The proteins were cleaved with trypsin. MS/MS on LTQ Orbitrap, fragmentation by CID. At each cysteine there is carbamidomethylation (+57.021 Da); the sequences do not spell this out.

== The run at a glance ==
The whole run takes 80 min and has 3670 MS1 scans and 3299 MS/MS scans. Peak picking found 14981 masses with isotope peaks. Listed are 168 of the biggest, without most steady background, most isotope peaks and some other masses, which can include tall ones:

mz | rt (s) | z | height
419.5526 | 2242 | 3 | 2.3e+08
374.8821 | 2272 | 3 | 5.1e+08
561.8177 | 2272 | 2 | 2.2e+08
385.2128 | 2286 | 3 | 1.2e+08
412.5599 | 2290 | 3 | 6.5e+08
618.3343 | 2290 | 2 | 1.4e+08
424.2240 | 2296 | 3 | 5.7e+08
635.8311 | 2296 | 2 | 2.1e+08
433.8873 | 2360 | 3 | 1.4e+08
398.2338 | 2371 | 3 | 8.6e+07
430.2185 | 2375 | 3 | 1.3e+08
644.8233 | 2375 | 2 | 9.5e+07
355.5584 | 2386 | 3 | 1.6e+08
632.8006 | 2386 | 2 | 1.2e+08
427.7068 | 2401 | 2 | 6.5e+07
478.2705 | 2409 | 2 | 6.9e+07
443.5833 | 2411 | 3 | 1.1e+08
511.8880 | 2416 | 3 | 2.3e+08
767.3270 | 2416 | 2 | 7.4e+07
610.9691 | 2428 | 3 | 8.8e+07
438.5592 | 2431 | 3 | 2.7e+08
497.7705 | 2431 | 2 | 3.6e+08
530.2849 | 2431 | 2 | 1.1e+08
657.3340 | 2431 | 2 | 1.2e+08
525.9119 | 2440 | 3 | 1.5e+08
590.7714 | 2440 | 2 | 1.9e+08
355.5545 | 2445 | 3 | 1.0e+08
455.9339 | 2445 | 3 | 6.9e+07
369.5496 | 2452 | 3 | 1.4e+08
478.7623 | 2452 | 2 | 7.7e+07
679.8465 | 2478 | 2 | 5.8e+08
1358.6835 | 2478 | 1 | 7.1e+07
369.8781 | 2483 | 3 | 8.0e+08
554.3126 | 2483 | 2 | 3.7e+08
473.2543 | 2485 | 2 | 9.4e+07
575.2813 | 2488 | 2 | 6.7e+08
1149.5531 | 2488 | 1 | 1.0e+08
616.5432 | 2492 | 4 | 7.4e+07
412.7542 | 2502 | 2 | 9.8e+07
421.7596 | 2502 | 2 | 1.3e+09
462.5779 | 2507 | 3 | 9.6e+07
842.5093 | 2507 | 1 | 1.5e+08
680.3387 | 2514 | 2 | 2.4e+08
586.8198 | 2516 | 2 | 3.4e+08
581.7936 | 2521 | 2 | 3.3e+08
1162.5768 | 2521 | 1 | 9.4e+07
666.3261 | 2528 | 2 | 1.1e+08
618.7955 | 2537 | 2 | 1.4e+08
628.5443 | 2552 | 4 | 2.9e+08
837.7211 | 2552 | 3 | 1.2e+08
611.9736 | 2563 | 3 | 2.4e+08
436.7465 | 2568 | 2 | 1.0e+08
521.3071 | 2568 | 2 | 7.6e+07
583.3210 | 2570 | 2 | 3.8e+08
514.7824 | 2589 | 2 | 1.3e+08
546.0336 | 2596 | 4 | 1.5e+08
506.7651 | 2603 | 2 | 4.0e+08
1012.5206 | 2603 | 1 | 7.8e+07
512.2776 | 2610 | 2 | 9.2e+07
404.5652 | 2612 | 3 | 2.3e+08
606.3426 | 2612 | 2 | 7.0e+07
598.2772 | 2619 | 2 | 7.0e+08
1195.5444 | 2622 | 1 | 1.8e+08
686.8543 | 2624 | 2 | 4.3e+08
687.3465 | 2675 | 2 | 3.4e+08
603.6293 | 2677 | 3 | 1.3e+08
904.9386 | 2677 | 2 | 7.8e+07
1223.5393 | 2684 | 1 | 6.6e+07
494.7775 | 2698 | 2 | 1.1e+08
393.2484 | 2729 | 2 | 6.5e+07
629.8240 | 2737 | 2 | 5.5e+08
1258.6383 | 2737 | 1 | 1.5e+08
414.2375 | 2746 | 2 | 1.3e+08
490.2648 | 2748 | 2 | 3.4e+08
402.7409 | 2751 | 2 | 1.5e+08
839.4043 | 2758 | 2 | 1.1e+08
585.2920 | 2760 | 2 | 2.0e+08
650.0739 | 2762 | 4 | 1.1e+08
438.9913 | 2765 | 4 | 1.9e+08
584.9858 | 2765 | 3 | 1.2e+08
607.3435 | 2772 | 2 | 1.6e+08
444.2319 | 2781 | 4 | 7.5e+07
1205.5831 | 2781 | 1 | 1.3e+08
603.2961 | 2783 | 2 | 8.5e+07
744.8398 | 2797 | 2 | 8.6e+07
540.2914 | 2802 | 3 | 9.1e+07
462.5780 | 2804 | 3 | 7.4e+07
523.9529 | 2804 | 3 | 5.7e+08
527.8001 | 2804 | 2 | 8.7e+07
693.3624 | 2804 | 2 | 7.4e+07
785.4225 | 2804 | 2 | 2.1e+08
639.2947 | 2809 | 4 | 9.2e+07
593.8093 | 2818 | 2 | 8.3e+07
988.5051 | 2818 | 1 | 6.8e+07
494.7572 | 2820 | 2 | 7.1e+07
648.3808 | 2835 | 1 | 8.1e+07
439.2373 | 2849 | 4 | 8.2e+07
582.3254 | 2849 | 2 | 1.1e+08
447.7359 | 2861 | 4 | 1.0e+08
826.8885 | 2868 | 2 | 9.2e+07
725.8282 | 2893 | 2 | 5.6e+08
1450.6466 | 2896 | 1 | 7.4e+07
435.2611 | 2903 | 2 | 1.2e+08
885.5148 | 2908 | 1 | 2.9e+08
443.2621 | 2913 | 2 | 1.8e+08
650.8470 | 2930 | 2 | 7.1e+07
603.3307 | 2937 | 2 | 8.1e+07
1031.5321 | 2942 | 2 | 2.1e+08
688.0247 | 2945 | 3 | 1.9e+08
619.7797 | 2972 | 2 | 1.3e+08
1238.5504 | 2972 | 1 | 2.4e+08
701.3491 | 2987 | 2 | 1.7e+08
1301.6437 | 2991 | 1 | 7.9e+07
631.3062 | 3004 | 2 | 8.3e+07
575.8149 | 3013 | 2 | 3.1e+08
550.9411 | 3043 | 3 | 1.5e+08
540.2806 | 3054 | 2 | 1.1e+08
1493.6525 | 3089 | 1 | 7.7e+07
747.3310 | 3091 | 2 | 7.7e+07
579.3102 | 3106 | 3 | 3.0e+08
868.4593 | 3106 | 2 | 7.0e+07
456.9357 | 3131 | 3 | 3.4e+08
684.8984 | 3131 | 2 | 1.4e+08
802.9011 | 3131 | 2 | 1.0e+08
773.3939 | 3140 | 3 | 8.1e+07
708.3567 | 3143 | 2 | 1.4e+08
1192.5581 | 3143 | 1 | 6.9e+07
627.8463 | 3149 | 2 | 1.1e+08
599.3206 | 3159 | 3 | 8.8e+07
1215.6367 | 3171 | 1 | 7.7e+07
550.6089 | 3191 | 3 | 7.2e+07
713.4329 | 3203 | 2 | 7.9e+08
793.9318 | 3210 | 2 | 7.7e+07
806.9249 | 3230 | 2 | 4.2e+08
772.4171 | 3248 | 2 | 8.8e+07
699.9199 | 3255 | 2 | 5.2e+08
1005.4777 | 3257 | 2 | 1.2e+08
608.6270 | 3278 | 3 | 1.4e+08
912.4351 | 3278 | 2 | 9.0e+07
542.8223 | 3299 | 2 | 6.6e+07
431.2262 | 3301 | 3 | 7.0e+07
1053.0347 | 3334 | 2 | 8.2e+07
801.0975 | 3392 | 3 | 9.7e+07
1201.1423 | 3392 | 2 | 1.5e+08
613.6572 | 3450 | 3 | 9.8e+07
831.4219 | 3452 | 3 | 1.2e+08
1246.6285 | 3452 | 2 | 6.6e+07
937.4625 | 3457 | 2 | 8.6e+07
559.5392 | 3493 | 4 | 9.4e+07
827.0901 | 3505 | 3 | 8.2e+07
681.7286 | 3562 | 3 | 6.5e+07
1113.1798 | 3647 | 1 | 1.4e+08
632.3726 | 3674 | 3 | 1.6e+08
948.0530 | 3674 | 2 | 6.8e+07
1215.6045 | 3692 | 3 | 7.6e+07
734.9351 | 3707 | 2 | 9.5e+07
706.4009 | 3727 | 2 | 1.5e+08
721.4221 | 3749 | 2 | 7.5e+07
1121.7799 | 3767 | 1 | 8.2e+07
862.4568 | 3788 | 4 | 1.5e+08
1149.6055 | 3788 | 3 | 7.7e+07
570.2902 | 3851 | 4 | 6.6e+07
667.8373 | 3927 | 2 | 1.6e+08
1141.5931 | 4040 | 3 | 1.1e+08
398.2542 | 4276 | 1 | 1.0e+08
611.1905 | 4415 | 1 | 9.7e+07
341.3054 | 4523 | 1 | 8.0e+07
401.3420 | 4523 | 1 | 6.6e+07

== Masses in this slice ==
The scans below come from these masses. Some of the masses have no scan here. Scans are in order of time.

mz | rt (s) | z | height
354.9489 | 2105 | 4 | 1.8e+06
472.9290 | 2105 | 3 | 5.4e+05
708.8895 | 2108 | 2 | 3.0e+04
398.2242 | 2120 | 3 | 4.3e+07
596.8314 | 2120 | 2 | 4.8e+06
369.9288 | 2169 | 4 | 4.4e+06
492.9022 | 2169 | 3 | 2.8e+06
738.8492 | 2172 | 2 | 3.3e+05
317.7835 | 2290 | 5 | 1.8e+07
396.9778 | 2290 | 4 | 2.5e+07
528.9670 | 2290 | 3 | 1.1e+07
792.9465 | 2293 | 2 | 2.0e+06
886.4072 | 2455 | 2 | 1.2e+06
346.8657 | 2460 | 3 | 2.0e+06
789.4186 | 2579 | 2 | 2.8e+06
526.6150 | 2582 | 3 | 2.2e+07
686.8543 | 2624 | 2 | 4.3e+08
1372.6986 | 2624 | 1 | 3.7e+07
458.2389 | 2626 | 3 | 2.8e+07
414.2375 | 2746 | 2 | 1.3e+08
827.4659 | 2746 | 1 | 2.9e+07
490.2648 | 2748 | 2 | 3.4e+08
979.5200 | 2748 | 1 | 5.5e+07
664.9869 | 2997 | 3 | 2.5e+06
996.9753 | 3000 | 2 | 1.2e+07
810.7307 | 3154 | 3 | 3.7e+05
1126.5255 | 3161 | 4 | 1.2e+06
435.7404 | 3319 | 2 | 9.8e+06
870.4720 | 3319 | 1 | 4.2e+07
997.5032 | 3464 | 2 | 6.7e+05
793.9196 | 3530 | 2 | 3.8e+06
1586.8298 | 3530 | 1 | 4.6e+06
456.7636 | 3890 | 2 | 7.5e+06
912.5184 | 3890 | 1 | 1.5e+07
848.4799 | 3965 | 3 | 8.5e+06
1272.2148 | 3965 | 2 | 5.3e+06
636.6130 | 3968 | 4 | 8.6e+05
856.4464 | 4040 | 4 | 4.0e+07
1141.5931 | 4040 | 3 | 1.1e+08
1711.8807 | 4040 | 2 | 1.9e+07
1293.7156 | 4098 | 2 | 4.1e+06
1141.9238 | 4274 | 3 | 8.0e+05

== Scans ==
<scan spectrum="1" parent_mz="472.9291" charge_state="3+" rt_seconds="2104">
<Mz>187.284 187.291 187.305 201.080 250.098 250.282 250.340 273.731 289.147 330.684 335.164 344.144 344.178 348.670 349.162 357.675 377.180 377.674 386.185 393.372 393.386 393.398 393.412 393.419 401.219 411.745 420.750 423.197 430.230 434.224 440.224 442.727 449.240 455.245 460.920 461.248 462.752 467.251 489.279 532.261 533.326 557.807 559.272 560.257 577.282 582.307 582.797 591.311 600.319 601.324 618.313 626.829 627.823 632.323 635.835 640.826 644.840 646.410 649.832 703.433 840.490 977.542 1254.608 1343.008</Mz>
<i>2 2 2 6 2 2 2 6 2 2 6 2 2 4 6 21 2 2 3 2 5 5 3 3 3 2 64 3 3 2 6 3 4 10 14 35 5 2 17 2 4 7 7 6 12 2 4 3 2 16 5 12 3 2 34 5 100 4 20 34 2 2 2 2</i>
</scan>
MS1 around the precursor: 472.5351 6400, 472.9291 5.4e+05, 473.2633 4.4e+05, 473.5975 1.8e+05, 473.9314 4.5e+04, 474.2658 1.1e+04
Assignments:
533.33 → y5+
646.41 → y6+ +L
703.43 → y7+ +G
840.49 → y8+ +H
420.75 → y8++
977.54 → y9+ +H
489.28 → y9++
557.81 → y10++ +H
601.32 → y11++ +S
401.22 → y11+++
644.84 → y12++ +S
430.23 → y12+++
440.22 → b4+
577.28 → b5+ +H
289.15 → b5++
357.68 → b6++ +H
386.19 → b7++ +G
442.73 → b8++ +L
600.32 → b11++ +TIT
635.84 → b12++ +A
411.75 → y8-H2O++
423.20 → b4-NH3+
559.27 → b5-H2O+
560.26 → b5-NH3+
348.67 → b6-H2O++
349.16 → b6-NH3++
377.18 → b7-H2O++
377.67 → b7-NH3++
591.31 → b11-H2O++
626.83 → b12-H2O++
467.25 → p-NH3+++
Top hit: KSSHHHGLTITAK
Match probability: 99%

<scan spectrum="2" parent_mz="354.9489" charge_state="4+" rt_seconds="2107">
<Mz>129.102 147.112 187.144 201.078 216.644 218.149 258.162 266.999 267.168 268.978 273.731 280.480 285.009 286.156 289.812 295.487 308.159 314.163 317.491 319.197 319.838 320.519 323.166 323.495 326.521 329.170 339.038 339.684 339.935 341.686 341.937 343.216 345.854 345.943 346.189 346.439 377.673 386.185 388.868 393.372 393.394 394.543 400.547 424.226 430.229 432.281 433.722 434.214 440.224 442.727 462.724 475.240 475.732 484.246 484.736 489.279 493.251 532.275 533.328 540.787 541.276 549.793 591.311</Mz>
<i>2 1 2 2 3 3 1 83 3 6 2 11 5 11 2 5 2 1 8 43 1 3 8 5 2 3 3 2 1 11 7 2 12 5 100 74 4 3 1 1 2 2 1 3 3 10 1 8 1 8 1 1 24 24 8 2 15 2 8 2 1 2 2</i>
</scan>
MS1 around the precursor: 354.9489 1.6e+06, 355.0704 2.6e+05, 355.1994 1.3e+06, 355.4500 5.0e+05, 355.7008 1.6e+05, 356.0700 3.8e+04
Same neutral mass as scan 1, at another charge and at about the same time. Recurring here: scan 1's b4+, b7++, b8++, y5+, y9++ and y12+++.
Assignments:
147.11 → y1+ +K
218.15 → y2+ +A
319.20 → y3+ +T
432.28 → y4+ +I
216.64 → y4++
533.33 → y5+ +T
267.17 → y5++
489.28 → y9++
326.52 → y9+++
430.23 → y12+++ +SSH
440.22 → b4+
386.19 → b7++ +HHG
442.73 → b8++ +L
295.49 → b8+++
493.25 → b9++ +T
329.17 → b9+++
549.79 → b10++ +I
400.55 → b11+++ +T
424.23 → b12+++ +A
129.10 → y1-H2O+
258.16 → y5-H2O++
343.22 → y7-H2O++
377.67 → b7-NH3++
433.72 → b8-H2O++
434.21 → b8-NH3++
484.25 → b9-H2O++
484.74 → b9-NH3++
540.79 → b10-H2O++
541.28 → b10-NH3++
591.31 → b11-H2O++
Top hit: KSSHHHGLTITAK
Match probability: 99%

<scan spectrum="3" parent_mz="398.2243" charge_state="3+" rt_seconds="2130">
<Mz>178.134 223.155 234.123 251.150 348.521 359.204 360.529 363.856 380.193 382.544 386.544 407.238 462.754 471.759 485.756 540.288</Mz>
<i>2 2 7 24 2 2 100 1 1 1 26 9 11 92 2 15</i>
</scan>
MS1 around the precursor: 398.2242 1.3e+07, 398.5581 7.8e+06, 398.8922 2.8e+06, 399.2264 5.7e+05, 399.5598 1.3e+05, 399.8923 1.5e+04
Assignments:
359.20 → y3+ +PSR
407.24 → y7++
471.76 → y8++ +E
540.29 → y9++ +H
360.53 → y9+++
251.15 → b2+ +LH
380.19 → b3+ +E
462.75 → y8-H2O++
223.16 → a2+
Top hit: LHENIARPSR
Match probability: 90%

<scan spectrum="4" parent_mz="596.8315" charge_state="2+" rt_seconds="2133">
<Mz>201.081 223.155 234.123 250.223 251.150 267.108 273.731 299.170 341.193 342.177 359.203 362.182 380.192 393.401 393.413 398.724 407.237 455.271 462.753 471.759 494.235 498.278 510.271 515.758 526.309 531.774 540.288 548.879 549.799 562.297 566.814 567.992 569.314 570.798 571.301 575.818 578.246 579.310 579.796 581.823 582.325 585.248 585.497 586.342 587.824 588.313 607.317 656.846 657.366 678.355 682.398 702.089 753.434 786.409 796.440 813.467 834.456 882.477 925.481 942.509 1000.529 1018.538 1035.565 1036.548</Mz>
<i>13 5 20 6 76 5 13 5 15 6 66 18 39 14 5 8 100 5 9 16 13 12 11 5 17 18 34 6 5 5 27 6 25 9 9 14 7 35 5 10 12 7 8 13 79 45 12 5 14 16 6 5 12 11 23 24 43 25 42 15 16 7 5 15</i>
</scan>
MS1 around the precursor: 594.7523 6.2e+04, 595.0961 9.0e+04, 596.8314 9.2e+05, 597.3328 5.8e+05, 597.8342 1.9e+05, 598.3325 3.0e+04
The same neutral mass as scan 3, at another charge and at about the same time. Recurring here: scan 3's b2+, b3+, y3+, y7++, y8++ and y9++.
Assignments:
359.20 → y3+ +PSR
586.34 → y5+ +AR
813.47 → y7+ +NI
407.24 → y7++
942.51 → y8+ +E
471.76 → y8++
540.29 → y9++ +H
251.15 → b2+ +LH
380.19 → b3+ +E
494.24 → b4+ +N
607.32 → b5+ +I
678.36 → b6+ +A
834.46 → b7+ +R
1018.54 → b9+ +PS
341.19 → y3-H2O+
342.18 → y3-NH3+
498.28 → y4-NH3+
569.31 → y5-NH3+
682.40 → y6-NH3+
796.44 → y7-NH3+
398.72 → y7-NH3++
925.48 → y8-NH3+
462.75 → y8-H2O++
531.77 → y9-NH3++
362.18 → b3-H2O+
1000.53 → b9-H2O+
223.16 → a2+
587.82 → p-H2O++
588.31 → p-NH3++
267.11 → int. HE
299.17 → int. NIA
455.27 → int. NIAR
Top hit: LHENIARPSR
Match probability: 99%

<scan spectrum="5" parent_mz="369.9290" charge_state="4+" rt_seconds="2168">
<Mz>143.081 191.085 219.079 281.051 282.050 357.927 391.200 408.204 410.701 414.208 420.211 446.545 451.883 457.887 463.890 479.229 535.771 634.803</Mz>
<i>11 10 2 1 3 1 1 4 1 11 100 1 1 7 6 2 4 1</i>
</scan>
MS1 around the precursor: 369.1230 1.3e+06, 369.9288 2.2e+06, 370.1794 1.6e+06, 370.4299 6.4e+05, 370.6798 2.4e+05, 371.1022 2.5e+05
Assignments:
410.70 → y7++
479.23 → y8++ +H
535.77 → y9++ +I
391.20 → y10+++ +T
420.21 → y11+++ +S
463.89 → y12+++ +M
219.08 → b2+ +SM
191.09 → a2+
Top hit: SMSTIHYNSHATK
Match probability: 99%

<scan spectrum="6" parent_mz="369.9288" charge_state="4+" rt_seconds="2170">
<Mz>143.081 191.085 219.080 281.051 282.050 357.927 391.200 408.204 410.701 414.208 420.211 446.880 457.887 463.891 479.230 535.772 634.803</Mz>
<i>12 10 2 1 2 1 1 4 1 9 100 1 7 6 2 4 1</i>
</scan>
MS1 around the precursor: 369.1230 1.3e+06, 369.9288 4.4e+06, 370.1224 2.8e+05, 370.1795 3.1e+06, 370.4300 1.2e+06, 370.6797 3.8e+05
Same precursor as scan 5 and at about the same time. Shared peaks include that scan's b2+, y7++, y8++, y9++, y10+++, y11+++ and y12+++.
Assignments:
410.70 → y7++
479.23 → y8++ +H
535.77 → y9++ +I
391.20 → y10+++ +T
420.21 → y11+++ +S
463.89 → y12+++ +M
219.08 → b2+ +SM
191.09 → a2+
Top hit: SMSTIHYNSHATK
Match probability: 99%

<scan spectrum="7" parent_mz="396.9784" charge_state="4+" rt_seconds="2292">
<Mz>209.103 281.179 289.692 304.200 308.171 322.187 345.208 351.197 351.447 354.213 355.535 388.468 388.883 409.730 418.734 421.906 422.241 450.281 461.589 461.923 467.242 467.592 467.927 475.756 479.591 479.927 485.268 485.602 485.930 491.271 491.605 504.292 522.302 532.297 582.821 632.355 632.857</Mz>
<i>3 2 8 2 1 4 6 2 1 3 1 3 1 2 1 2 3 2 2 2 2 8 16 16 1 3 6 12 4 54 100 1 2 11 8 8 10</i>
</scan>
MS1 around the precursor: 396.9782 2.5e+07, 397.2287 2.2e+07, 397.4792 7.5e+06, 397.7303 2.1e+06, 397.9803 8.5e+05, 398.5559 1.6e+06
Assignments:
450.28 → y3+ +KFR
289.69 → y4++ +K
354.21 → y5++ +E
418.73 → y6++ +E
475.76 → y7++ +N
532.30 → y8++ +L
582.82 → y9++ +T
388.88 → y9+++
467.59 → y11+++ +HV
491.27 → y12+++ +A
322.19 → b3+ +IAH
522.30 → b5+ +VT
632.36 → b11++
421.91 → b11+++
281.18 → y4-NH3++
345.21 → y5-H2O++
409.73 → y6-H2O++
467.24 → y7-NH3++
504.29 → b5-H2O+
209.10 → int. AH
308.17 → int. AHV
422.24 → b11+++ 13C
632.86 → b11++ 13C
Top hit: IAHVTLNEEKKFR
Match probability: 99%

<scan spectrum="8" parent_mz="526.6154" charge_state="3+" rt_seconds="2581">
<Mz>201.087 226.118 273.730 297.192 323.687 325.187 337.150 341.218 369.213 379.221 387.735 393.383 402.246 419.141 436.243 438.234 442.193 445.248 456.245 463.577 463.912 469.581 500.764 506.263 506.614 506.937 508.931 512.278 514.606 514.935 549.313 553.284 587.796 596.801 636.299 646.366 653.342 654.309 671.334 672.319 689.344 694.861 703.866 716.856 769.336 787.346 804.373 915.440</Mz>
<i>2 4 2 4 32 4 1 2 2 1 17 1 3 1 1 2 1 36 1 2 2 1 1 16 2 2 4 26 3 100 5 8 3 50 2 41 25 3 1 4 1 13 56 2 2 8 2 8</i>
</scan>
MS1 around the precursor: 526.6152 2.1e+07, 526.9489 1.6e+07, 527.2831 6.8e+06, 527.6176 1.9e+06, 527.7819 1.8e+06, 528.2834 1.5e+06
Assignments:
402.25 → y3+ +NLR
549.31 → y4+ +F
646.37 → y5+ +P
323.69 → y5++
387.74 → y6++ +K
445.25 → y7++ +D
553.28 → y9++ +SE
596.80 → y10++ +S
653.34 → y11++ +I
703.87 → y12++ +T
469.58 → y12+++
689.34 → b6+
804.37 → b7+ +D
379.22 → y6-NH3++
436.24 → y7-H2O++
500.76 → y8-H2O++
587.80 → y10-H2O++
694.86 → y12-H2O++
369.21 → b3-NH3+
456.25 → b4-NH3+
671.33 → b6-H2O+
672.32 → b6-NH3+
787.35 → b7-NH3+
915.44 → b8-NH3+
506.26 → b9-H2O++
419.14 → int. SSED
Top hit: [Carbamyl]-KTISSEDKPFNLR
Match probability: 90%

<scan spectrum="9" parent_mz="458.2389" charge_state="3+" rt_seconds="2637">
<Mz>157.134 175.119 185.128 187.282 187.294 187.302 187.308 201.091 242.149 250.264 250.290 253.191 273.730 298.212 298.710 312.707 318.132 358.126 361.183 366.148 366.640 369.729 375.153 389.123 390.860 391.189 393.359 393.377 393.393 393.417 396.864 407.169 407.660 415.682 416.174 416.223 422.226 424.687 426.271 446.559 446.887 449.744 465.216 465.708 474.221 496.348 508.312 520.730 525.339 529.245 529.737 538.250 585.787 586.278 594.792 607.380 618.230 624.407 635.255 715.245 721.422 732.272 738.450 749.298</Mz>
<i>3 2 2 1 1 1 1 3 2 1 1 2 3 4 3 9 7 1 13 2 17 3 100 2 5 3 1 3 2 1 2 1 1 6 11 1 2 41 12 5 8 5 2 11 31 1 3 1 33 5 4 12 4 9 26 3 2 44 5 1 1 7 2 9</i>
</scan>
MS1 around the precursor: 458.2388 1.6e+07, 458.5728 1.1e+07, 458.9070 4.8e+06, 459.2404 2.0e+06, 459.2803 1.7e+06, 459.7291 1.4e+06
Assignments:
175.12 → y1+ +R
361.18 → y3+ +GE
635.26 → y5+ +CN
318.13 → y5++
749.30 → y6+ +N
375.15 → y6++
424.69 → y7++ +V
474.22 → y8++ +V
538.25 → y9++ +Q
594.79 → y10++ +I
396.86 → y10+++
185.13 → b2+ +AL
298.21 → b3+ +I
426.27 → b4+ +Q
525.34 → b5+ +V
624.41 → b6+ +V
738.45 → b7+ +N
618.23 → y5-NH3+
732.27 → y6-NH3+
366.15 → y6-H2O++
366.64 → y6-NH3++
415.68 → y7-H2O++
416.17 → y7-NH3++
465.22 → y8-H2O++
465.71 → y8-NH3++
529.25 → y9-H2O++
529.74 → y9-NH3++
585.79 → y10-H2O++
586.28 → y10-NH3++
508.31 → b5-NH3+
607.38 → b6-NH3+
721.42 → b7-NH3+
157.13 → a2+
242.15 → int. IQ
389.12 → int. NCN
Top hit: ALIQVVNCNGER
Match probability: 99%

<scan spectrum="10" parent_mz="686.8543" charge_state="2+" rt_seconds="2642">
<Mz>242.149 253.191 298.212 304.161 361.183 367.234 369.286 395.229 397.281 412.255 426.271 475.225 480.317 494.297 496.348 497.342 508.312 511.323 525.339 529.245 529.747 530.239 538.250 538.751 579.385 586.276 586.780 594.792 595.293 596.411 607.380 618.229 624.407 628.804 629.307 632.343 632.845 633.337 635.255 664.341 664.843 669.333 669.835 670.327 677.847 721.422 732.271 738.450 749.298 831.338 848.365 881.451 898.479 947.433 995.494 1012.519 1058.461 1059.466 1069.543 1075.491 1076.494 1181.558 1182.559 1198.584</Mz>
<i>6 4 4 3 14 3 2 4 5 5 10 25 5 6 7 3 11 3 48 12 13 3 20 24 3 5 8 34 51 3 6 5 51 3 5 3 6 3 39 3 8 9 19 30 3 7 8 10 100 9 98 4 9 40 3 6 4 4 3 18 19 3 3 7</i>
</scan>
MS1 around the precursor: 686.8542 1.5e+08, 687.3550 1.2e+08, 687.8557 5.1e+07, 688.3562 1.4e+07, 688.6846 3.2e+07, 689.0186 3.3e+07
Same neutral mass as scan 9, in a different charge state and at about the same time. Shared peaks include that scan's b5+, b6+, b7+, y3+, y5+, y6+, y9++ and y10++.
Assignments:
304.16 → y2+ +ER
361.18 → y3+ +G
475.23 → y4+ +N
635.26 → y5+ +C
749.30 → y6+ +N
848.37 → y7+ +V
947.43 → y8+ +V
1075.49 → y9+ +Q
538.25 → y9++
594.79 → y10++ +I
298.21 → b3+ +ALI
426.27 → b4+ +Q
525.34 → b5+ +V
624.41 → b6+ +V
738.45 → b7+ +N
898.48 → b8+ +C
1012.52 → b9+ +N
1069.54 → b10+ +G
1198.58 → b11+ +E
618.23 → y5-NH3+
732.27 → y6-NH3+
831.34 → y7-NH3+
1058.46 → y9-NH3+
529.25 → y9-H2O++
586.28 → y10-NH3++
508.31 → b5-NH3+
607.38 → b6-NH3+
721.42 → b7-NH3+
881.45 → b8-NH3+
995.49 → b9-NH3+
1181.56 → b11-NH3+
497.34 → a5+
596.41 → a6+
677.85 → p-H2O++
242.15 → int. IQ
529.75 → y9-H2O++ 13C
538.75 → y9++ 13C
1059.47 → y9-NH3+ 13C
1076.49 → y9+ 13C
1182.56 → b11-NH3+ 13C
Top hit: ALIQVVNCNGER
Match probability: 99%

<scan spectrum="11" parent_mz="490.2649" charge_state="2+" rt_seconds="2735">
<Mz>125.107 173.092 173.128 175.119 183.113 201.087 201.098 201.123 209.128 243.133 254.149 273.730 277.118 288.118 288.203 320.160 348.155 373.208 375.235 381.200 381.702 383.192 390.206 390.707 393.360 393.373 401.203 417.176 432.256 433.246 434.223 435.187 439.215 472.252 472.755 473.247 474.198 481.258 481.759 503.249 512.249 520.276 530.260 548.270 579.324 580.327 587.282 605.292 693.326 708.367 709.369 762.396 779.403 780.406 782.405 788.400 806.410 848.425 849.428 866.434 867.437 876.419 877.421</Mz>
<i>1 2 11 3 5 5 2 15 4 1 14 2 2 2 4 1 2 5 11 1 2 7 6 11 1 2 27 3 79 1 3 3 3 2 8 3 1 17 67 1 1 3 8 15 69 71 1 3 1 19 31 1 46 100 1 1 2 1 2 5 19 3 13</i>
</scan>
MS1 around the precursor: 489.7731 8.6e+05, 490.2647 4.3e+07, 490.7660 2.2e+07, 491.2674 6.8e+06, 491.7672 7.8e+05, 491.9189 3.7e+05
Assignments:
175.12 → y1+ +R
288.20 → y2+ +L
375.24 → y3+ +S
432.26 → y4+ +G
579.32 → y5+ +F
708.37 → y6+ +E
779.40 → y7+ +A
390.21 → y7++
866.43 → y8+ +S
201.12 → b2+ +LS
401.20 → b4+ +AE
548.27 → b5+ +F
605.29 → b6+ +G
381.20 → y7-H2O++
848.43 → y8-H2O+
183.11 → b2-H2O+
254.15 → b3-H2O+
383.19 → b4-H2O+
530.26 → b5-H2O+
587.28 → b6-H2O+
173.13 → a2+
373.21 → a4+
520.28 → a5+
481.26 → p-H2O++
173.09 → int. AE-CO
201.09 → int. AE
277.12 → int. EF
288.12 → int. SAE
348.16 → int. AEF
435.19 → int. SAEF
Top hit: LSAEFGSLR
Match probability: 99%

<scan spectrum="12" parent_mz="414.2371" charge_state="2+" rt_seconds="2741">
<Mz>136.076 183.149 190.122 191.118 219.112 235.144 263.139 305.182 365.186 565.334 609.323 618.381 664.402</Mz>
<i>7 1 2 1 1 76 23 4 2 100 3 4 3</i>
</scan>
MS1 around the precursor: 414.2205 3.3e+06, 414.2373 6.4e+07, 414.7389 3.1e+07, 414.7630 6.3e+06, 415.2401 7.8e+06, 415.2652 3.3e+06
Assignments:
305.18 → y3+ +GTK
565.33 → y5+ +FL
664.40 → y6+ +V
263.14 → b2+ +YV
235.14 → a2+
136.08 → immonium Y
Top hit: YVFLGTK
Match probability: 95%

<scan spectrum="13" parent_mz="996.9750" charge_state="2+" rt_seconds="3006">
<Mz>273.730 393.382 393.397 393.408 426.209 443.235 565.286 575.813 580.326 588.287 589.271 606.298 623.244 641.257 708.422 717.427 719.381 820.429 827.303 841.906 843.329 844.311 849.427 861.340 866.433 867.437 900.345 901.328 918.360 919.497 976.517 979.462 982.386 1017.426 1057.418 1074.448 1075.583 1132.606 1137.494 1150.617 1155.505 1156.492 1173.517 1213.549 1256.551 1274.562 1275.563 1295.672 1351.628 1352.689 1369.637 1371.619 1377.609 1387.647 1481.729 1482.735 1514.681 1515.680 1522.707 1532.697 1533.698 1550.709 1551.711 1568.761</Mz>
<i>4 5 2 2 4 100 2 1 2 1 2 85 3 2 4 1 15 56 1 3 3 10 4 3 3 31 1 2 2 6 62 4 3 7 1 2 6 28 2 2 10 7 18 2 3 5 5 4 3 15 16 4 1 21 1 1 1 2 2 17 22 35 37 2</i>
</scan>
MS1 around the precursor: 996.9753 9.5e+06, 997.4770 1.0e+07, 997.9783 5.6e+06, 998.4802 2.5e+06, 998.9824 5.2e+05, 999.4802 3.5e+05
Assignments:
443.24 → y4+
606.30 → y5+ +Y
719.38 → y6+ +L
820.43 → y7+ +T
919.50 → y8+ +V
976.52 → y9+ +G
1075.58 → y10+ +V
1132.61 → y11+ +G
1295.67 → y12+ +Y
1352.69 → y13+ +G
1481.73 → y14+ +E
1568.76 → y15+ +S
841.91 → y16++ +N
641.26 → b5+
861.34 → b7+ +GY
918.36 → b8+ +G
1017.43 → b9+ +V
1074.45 → b10+ +G
1173.52 → b11+ +V
1274.56 → b12+ +T
1387.65 → b13+ +L
1550.71 → b14+ +Y
426.21 → y4-NH3+
589.27 → y5-NH3+
623.24 → b5-H2O+
843.33 → b7-H2O+
844.31 → b7-NH3+
900.35 → b8-H2O+
901.33 → b8-NH3+
1057.42 → b10-NH3+
1155.51 → b11-H2O+
1156.49 → b11-NH3+
1256.55 → b12-H2O+
1369.64 → b13-H2O+
1532.70 → b14-H2O+
1522.71 → a14+
1275.56 → b12+ 13C
1482.74 → y14+ 13C
1533.70 → b14-H2O+ 13C
1551.71 → b14+ 13C
Top hit: FYNSEGYGVGVTLYPNGR
Match probability: 99%

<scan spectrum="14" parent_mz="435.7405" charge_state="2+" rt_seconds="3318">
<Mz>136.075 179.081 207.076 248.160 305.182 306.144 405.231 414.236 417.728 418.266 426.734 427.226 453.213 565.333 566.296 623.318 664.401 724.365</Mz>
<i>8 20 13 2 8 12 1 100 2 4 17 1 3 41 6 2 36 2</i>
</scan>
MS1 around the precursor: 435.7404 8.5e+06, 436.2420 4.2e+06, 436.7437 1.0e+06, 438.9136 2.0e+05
Compared with scan 12, the neutral mass is about 43.01 Da heavier. The peaks in common include that scan's y3+, y5+ and y6+. Moved by the same mass: scan 12's b2+ to 306.14.
Assignments:
248.16 → y2+ +TK
305.18 → y3+ +G
418.27 → y4+ +L
565.33 → y5+ +F
664.40 → y6+ +V
207.08 → b1+ +[Carbamyl]-Y
306.14 → b2+ +V
453.21 → b3+ +F
566.30 → b4+ +L
623.32 → b5+ +G
724.37 → b6+ +T
179.08 → a1+
426.73 → p-H2O++
427.23 → p-NH3++
136.08 → immonium Y
Top hit: [Carbamyl]-YVFLGTK
Match probability: 85%
Alternative assignments: something unlisted - 15%

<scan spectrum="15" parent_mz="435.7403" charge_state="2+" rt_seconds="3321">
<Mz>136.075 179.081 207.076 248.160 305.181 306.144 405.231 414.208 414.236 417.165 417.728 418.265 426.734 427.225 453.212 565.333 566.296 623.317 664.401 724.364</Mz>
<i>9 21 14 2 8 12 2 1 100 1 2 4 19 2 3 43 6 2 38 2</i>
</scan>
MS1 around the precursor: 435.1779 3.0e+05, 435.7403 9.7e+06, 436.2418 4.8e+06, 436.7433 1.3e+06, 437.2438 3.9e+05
Same precursor as scan 14 and at about the same time. Recurring here: scan 14's b4+, b5+, b6+, y2+, y3+, y4+, y5+ and y6+.
Assignments:
248.16 → y2+ +TK
305.18 → y3+ +G
418.27 → y4+ +L
565.33 → y5+ +F
664.40 → y6+ +V
207.08 → b1+ +[Carbamyl]-Y
306.14 → b2+ +V
453.21 → b3+ +F
566.30 → b4+ +L
623.32 → b5+ +G
724.36 → b6+ +T
179.08 → a1+
426.73 → p-H2O++
427.23 → p-NH3++
136.08 → immonium Y
Top hit: [Carbamyl]-YVFLGTK
Match probability: 85%
Alternative assignments: something unlisted - 15%

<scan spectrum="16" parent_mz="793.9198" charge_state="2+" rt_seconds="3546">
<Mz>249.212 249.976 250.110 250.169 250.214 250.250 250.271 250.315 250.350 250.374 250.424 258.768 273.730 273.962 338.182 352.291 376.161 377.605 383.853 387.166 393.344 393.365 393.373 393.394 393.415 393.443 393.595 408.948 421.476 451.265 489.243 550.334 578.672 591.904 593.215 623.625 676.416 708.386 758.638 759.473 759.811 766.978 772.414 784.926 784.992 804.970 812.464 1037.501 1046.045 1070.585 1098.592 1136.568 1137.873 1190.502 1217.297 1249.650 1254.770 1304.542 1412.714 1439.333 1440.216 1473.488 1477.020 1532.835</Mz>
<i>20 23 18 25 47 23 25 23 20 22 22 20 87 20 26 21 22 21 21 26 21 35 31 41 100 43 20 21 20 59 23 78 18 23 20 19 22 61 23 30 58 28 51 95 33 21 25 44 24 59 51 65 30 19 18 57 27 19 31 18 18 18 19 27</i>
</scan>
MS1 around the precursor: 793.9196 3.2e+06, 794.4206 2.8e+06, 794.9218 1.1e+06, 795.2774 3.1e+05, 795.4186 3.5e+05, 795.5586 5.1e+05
Assignments:
338.18 → y2+ +YR
451.27 → y3+ +L
550.33 → y4+ +V
812.46 → y6+ +YV
1098.59 → y9+ +SAQ
708.39 → y12++ +FGL
376.16 → b3+ +[Carbamyl]-QFG
489.24 → b4+ +L
1037.50 → b9+
1136.57 → b10+ +V
1249.65 → b11+ +L
1412.71 → b12+ +Y
Top hit: [Carbamyl]-QFGLSAQYVVLYR
Match probability: 90%

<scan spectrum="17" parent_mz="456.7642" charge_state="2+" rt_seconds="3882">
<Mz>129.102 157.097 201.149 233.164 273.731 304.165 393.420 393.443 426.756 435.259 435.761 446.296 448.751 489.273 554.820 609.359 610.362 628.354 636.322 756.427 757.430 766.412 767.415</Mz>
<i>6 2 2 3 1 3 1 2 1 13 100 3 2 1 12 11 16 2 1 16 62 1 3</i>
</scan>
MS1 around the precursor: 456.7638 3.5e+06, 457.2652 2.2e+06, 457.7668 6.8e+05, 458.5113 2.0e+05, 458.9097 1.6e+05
Assignments:
446.30 → y4+
609.36 → y5+ +Y
756.43 → y6+ +F
157.10 → b1+ +[Carbamyl]-I
304.17 → b2+ +F
766.41 → b6+
129.10 → a1+
Top hit: [Carbamyl]-IFYSVLK
Match probability: 90%

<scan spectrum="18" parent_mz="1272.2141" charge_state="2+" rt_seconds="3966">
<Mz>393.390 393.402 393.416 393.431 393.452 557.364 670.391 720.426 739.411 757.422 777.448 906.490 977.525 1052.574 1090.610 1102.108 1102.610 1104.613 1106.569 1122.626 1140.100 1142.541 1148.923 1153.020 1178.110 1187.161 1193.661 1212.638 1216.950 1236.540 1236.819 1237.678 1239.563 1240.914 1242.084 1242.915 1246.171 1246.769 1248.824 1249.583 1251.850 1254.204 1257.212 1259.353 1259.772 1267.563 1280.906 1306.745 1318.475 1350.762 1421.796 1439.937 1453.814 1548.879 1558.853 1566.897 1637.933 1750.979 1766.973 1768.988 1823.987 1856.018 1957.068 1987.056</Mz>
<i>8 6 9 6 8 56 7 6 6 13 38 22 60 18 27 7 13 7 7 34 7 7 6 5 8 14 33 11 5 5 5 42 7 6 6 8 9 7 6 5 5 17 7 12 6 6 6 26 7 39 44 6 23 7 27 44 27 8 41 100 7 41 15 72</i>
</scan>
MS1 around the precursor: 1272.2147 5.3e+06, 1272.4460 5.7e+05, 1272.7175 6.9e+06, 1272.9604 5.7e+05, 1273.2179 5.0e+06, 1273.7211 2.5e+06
Assignments:
557.36 → y5+
720.43 → y6+ +Y
777.45 → y7+ +G
906.49 → y8+ +E
977.53 → y9+ +A
1090.61 → y10+ +I
1237.68 → y11+ +F
1350.76 → y12+ +L
1421.80 → y13+ +A
1558.85 → y14+ +H
1768.99 → y16+ +PL
1856.02 → y17+ +S
1957.07 → y18+ +T
1052.57 → y19++ +F
1102.11 → y20++ +V
1187.16 → y22++ +GL
1122.63 → b11+
1193.66 → b12+ +A
1306.75 → b13+ +L
1453.81 → b14+ +F
1566.90 → b15+ +I
1637.93 → b16+ +A
1766.97 → b17+ +E
1823.99 → b18+ +G
1987.06 → b19+ +Y
1750.98 → y16-H2O+
670.39 → b7-H2O+
757.42 → b8-H2O+
1104.61 → b11-H2O+
1548.88 → b15-H2O+
1102.61 → y20++ 13C
Top hit: GIGLVFTSPLHALFIAEGYPLSIK
Match probability: 99%

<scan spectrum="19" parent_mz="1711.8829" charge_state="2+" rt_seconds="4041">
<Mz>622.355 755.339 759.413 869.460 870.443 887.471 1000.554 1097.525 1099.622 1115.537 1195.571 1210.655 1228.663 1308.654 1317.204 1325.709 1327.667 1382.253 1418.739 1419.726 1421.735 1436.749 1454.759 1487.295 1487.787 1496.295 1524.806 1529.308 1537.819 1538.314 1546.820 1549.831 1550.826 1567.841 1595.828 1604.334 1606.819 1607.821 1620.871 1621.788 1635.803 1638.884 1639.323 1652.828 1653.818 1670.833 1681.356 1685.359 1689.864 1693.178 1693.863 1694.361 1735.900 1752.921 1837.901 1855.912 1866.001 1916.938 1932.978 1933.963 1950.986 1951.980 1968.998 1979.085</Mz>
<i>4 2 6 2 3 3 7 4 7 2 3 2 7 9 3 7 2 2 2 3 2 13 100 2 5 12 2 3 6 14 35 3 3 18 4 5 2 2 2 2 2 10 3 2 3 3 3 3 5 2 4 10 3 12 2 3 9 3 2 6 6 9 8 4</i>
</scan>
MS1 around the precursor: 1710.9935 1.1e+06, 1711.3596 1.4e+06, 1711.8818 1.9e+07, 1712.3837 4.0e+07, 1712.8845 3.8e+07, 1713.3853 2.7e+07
Assignments:
622.36 → y5+
759.41 → y6+ +H
887.47 → y7+ +Q
1000.55 → y8+ +I
1099.62 → y9+ +V
1228.66 → y10+ +E
1454.76 → y12+ +PE
1567.84 → y13+ +L
1638.88 → y14+ +A
1752.92 → y15+ +N
1866.00 → y16+ +L
1979.09 → y17+ +L
1325.71 → y25++
1382.25 → y26++ +I
1496.30 → y28++ +PM
1546.82 → y29++ +T
1604.33 → y30++ +D
1115.54 → b11+
1670.83 → b17+
1855.91 → b19+ +NA
1969.00 → b20+ +L
869.46 → y7-H2O+
870.44 → y7-NH3+
1210.66 → y10-H2O+
1436.75 → y12-H2O+
1549.83 → y13-H2O+
1550.83 → y13-NH3+
1620.87 → y14-H2O+
1735.90 → y15-NH3+
1317.20 → y25-NH3++
1487.30 → y28-H2O++
1487.79 → y28-NH3++
1537.82 → y29-H2O++
1538.31 → y29-NH3++
1595.83 → y30-NH3++
755.34 → b7-H2O+
1097.53 → b11-H2O+
1652.83 → b17-H2O+
1653.82 → b17-NH3+
1837.90 → b19-H2O+
1950.99 → b20-H2O+
1951.98 → b20-NH3+
Top hit: TNDTPMIGTLAGANSLLNALPEEVIQHTFNLK
Match probability: 99%

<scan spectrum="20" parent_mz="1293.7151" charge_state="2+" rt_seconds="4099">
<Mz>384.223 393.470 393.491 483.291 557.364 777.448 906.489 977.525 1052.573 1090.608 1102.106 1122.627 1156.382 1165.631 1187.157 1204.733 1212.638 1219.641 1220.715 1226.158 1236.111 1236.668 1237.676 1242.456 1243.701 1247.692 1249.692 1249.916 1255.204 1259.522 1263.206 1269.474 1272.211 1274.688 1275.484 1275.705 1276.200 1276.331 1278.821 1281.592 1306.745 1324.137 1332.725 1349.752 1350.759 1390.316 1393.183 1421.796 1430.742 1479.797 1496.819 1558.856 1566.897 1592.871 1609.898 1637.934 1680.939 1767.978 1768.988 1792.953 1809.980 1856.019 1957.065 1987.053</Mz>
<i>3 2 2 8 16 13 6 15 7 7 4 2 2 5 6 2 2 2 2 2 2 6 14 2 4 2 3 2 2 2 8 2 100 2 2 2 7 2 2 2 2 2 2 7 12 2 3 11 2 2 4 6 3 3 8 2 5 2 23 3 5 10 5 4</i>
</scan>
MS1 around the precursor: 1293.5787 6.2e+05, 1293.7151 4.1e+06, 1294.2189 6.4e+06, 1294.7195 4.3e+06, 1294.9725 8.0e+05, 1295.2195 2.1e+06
Relative to scan 18, the neutral mass is about 43.00 Da heavier. Shared peaks include scan 18's y13+, y14+, y16+, y17+, y18+, y19++, y20++ and y22++. Moved by the same mass: that scan's b11+ to 1165.63, b12+ to 1236.67, b13+ to 1349.75, b14+ to 1496.82, b15+ to 1609.90.
Assignments:
557.36 → y5+
777.45 → y7+ +GY
906.49 → y8+ +E
977.53 → y9+ +A
1090.61 → y10+ +I
1237.68 → y11+ +F
1350.76 → y12+ +L
1421.80 → y13+ +A
1558.86 → y14+ +H
1768.99 → y16+ +PL
1856.02 → y17+ +S
1957.07 → y18+ +T
1052.57 → y19++ +F
1102.11 → y20++ +V
1187.16 → y22++ +GL
1243.70 → y23++ +I
384.22 → b4+
483.29 → b5+ +V
1165.63 → b11+
1236.67 → b12+ +A
1349.75 → b13+ +L
1496.82 → b14+ +F
1609.90 → b15+ +I
1680.94 → b16+ +A
1809.98 → b17+ +E
Top hit: [Carbamyl]-GIGLVFTSPLHALFIAEGYPLSIK
Match probability: 80%
Alternative assignments: something unlisted - 20%

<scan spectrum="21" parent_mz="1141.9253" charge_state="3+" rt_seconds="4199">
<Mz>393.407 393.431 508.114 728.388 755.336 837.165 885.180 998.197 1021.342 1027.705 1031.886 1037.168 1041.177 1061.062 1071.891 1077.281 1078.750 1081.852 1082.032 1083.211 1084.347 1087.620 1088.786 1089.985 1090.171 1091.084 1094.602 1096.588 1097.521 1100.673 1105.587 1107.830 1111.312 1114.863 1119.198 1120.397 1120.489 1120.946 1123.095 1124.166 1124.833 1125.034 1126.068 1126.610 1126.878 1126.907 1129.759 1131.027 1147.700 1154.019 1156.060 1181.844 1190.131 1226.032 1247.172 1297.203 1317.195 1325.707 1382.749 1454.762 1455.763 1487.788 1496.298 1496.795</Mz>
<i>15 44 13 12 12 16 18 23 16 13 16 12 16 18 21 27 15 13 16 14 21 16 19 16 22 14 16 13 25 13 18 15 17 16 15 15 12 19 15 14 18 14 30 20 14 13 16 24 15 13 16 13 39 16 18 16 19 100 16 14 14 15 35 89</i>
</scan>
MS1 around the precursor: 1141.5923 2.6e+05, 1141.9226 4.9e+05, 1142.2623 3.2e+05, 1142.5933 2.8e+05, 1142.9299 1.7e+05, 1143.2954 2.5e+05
Assignments:
1454.76 → y12+
1190.13 → y22++
1297.20 → y24++ +TL
1325.71 → y25++ +G
1496.30 → y28++ +PMI
1317.20 → y25-NH3++
1487.79 → y28-NH3++
755.34 → b7-H2O+
1097.52 → b11-H2O+
1455.76 → y12+ 13C
1496.80 → y28++ 13C
Top hit: TNDTPMIGTLAGANSLLNALPEEVIQHTFNLK via the M+1 peak
Match probability: 25%
Alternative assignments: TNDTPMIGTLAGANSLLNALPEEVIQ[Deamidated]HTFNLK - 15%; TNDTPMIGTLAGANSLLNALPEEVIQHTFN[Deamidated]LK - 15%; something unlisted - 45%

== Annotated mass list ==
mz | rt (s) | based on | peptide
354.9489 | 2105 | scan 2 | KSSHHHGLTITAK
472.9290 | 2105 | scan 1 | KSSHHHGLTITAK
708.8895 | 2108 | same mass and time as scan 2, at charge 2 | KSSHHHGLTITAK
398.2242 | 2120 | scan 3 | LHENIARPSR
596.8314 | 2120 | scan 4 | LHENIARPSR
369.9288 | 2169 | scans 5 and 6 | SMSTIHYNSHATK
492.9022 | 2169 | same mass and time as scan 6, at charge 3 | SMSTIHYNSHATK
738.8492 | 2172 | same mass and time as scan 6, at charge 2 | SMSTIHYNSHATK
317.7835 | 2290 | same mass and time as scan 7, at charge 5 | IAHVTLNEEKKFR
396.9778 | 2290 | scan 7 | IAHVTLNEEKKFR
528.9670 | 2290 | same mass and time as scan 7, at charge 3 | IAHVTLNEEKKFR
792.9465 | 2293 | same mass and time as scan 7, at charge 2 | IAHVTLNEEKKFR
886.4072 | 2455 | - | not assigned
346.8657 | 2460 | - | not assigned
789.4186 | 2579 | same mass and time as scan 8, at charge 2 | [Carbamyl]-KTISSEDKPFNLR
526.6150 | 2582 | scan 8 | [Carbamyl]-KTISSEDKPFNLR
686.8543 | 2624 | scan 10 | ALIQVVNCNGER
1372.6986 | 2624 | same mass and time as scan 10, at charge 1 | ALIQVVNCNGER
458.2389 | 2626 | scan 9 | ALIQVVNCNGER
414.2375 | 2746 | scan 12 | YVFLGTK
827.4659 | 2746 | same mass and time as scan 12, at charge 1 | YVFLGTK
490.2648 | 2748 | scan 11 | LSAEFGSLR
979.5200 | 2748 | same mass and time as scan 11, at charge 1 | LSAEFGSLR
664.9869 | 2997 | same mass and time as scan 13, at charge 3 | FYNSEGYGVGVTLYPNGR
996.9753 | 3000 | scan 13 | FYNSEGYGVGVTLYPNGR
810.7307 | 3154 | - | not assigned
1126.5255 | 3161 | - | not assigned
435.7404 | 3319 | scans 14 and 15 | [Carbamyl]-YVFLGTK
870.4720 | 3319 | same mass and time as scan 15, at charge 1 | [Carbamyl]-YVFLGTK
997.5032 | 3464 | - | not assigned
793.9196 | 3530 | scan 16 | [Carbamyl]-QFGLSAQYVVLYR
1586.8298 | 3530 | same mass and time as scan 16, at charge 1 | [Carbamyl]-QFGLSAQYVVLYR
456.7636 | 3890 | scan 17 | [Carbamyl]-IFYSVLK
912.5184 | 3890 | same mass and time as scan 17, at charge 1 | [Carbamyl]-IFYSVLK
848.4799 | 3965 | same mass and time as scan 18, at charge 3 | GIGLVFTSPLHALFIAEGYPLSIK
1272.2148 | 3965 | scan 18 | GIGLVFTSPLHALFIAEGYPLSIK
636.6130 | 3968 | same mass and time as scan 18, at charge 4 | GIGLVFTSPLHALFIAEGYPLSIK
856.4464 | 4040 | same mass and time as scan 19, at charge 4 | TNDTPMIGTLAGANSLLNALPEEVIQHTFNLK
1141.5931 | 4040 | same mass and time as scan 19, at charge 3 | TNDTPMIGTLAGANSLLNALPEEVIQHTFNLK
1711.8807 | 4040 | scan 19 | TNDTPMIGTLAGANSLLNALPEEVIQHTFNLK
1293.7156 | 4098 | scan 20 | [Carbamyl]-GIGLVFTSPLHALFIAEGYPLSIK (uncertain)
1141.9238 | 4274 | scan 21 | TNDTPMIGTLAGANSLLNALPEEVIQHTFNLK via the M+1 peak (only a guess)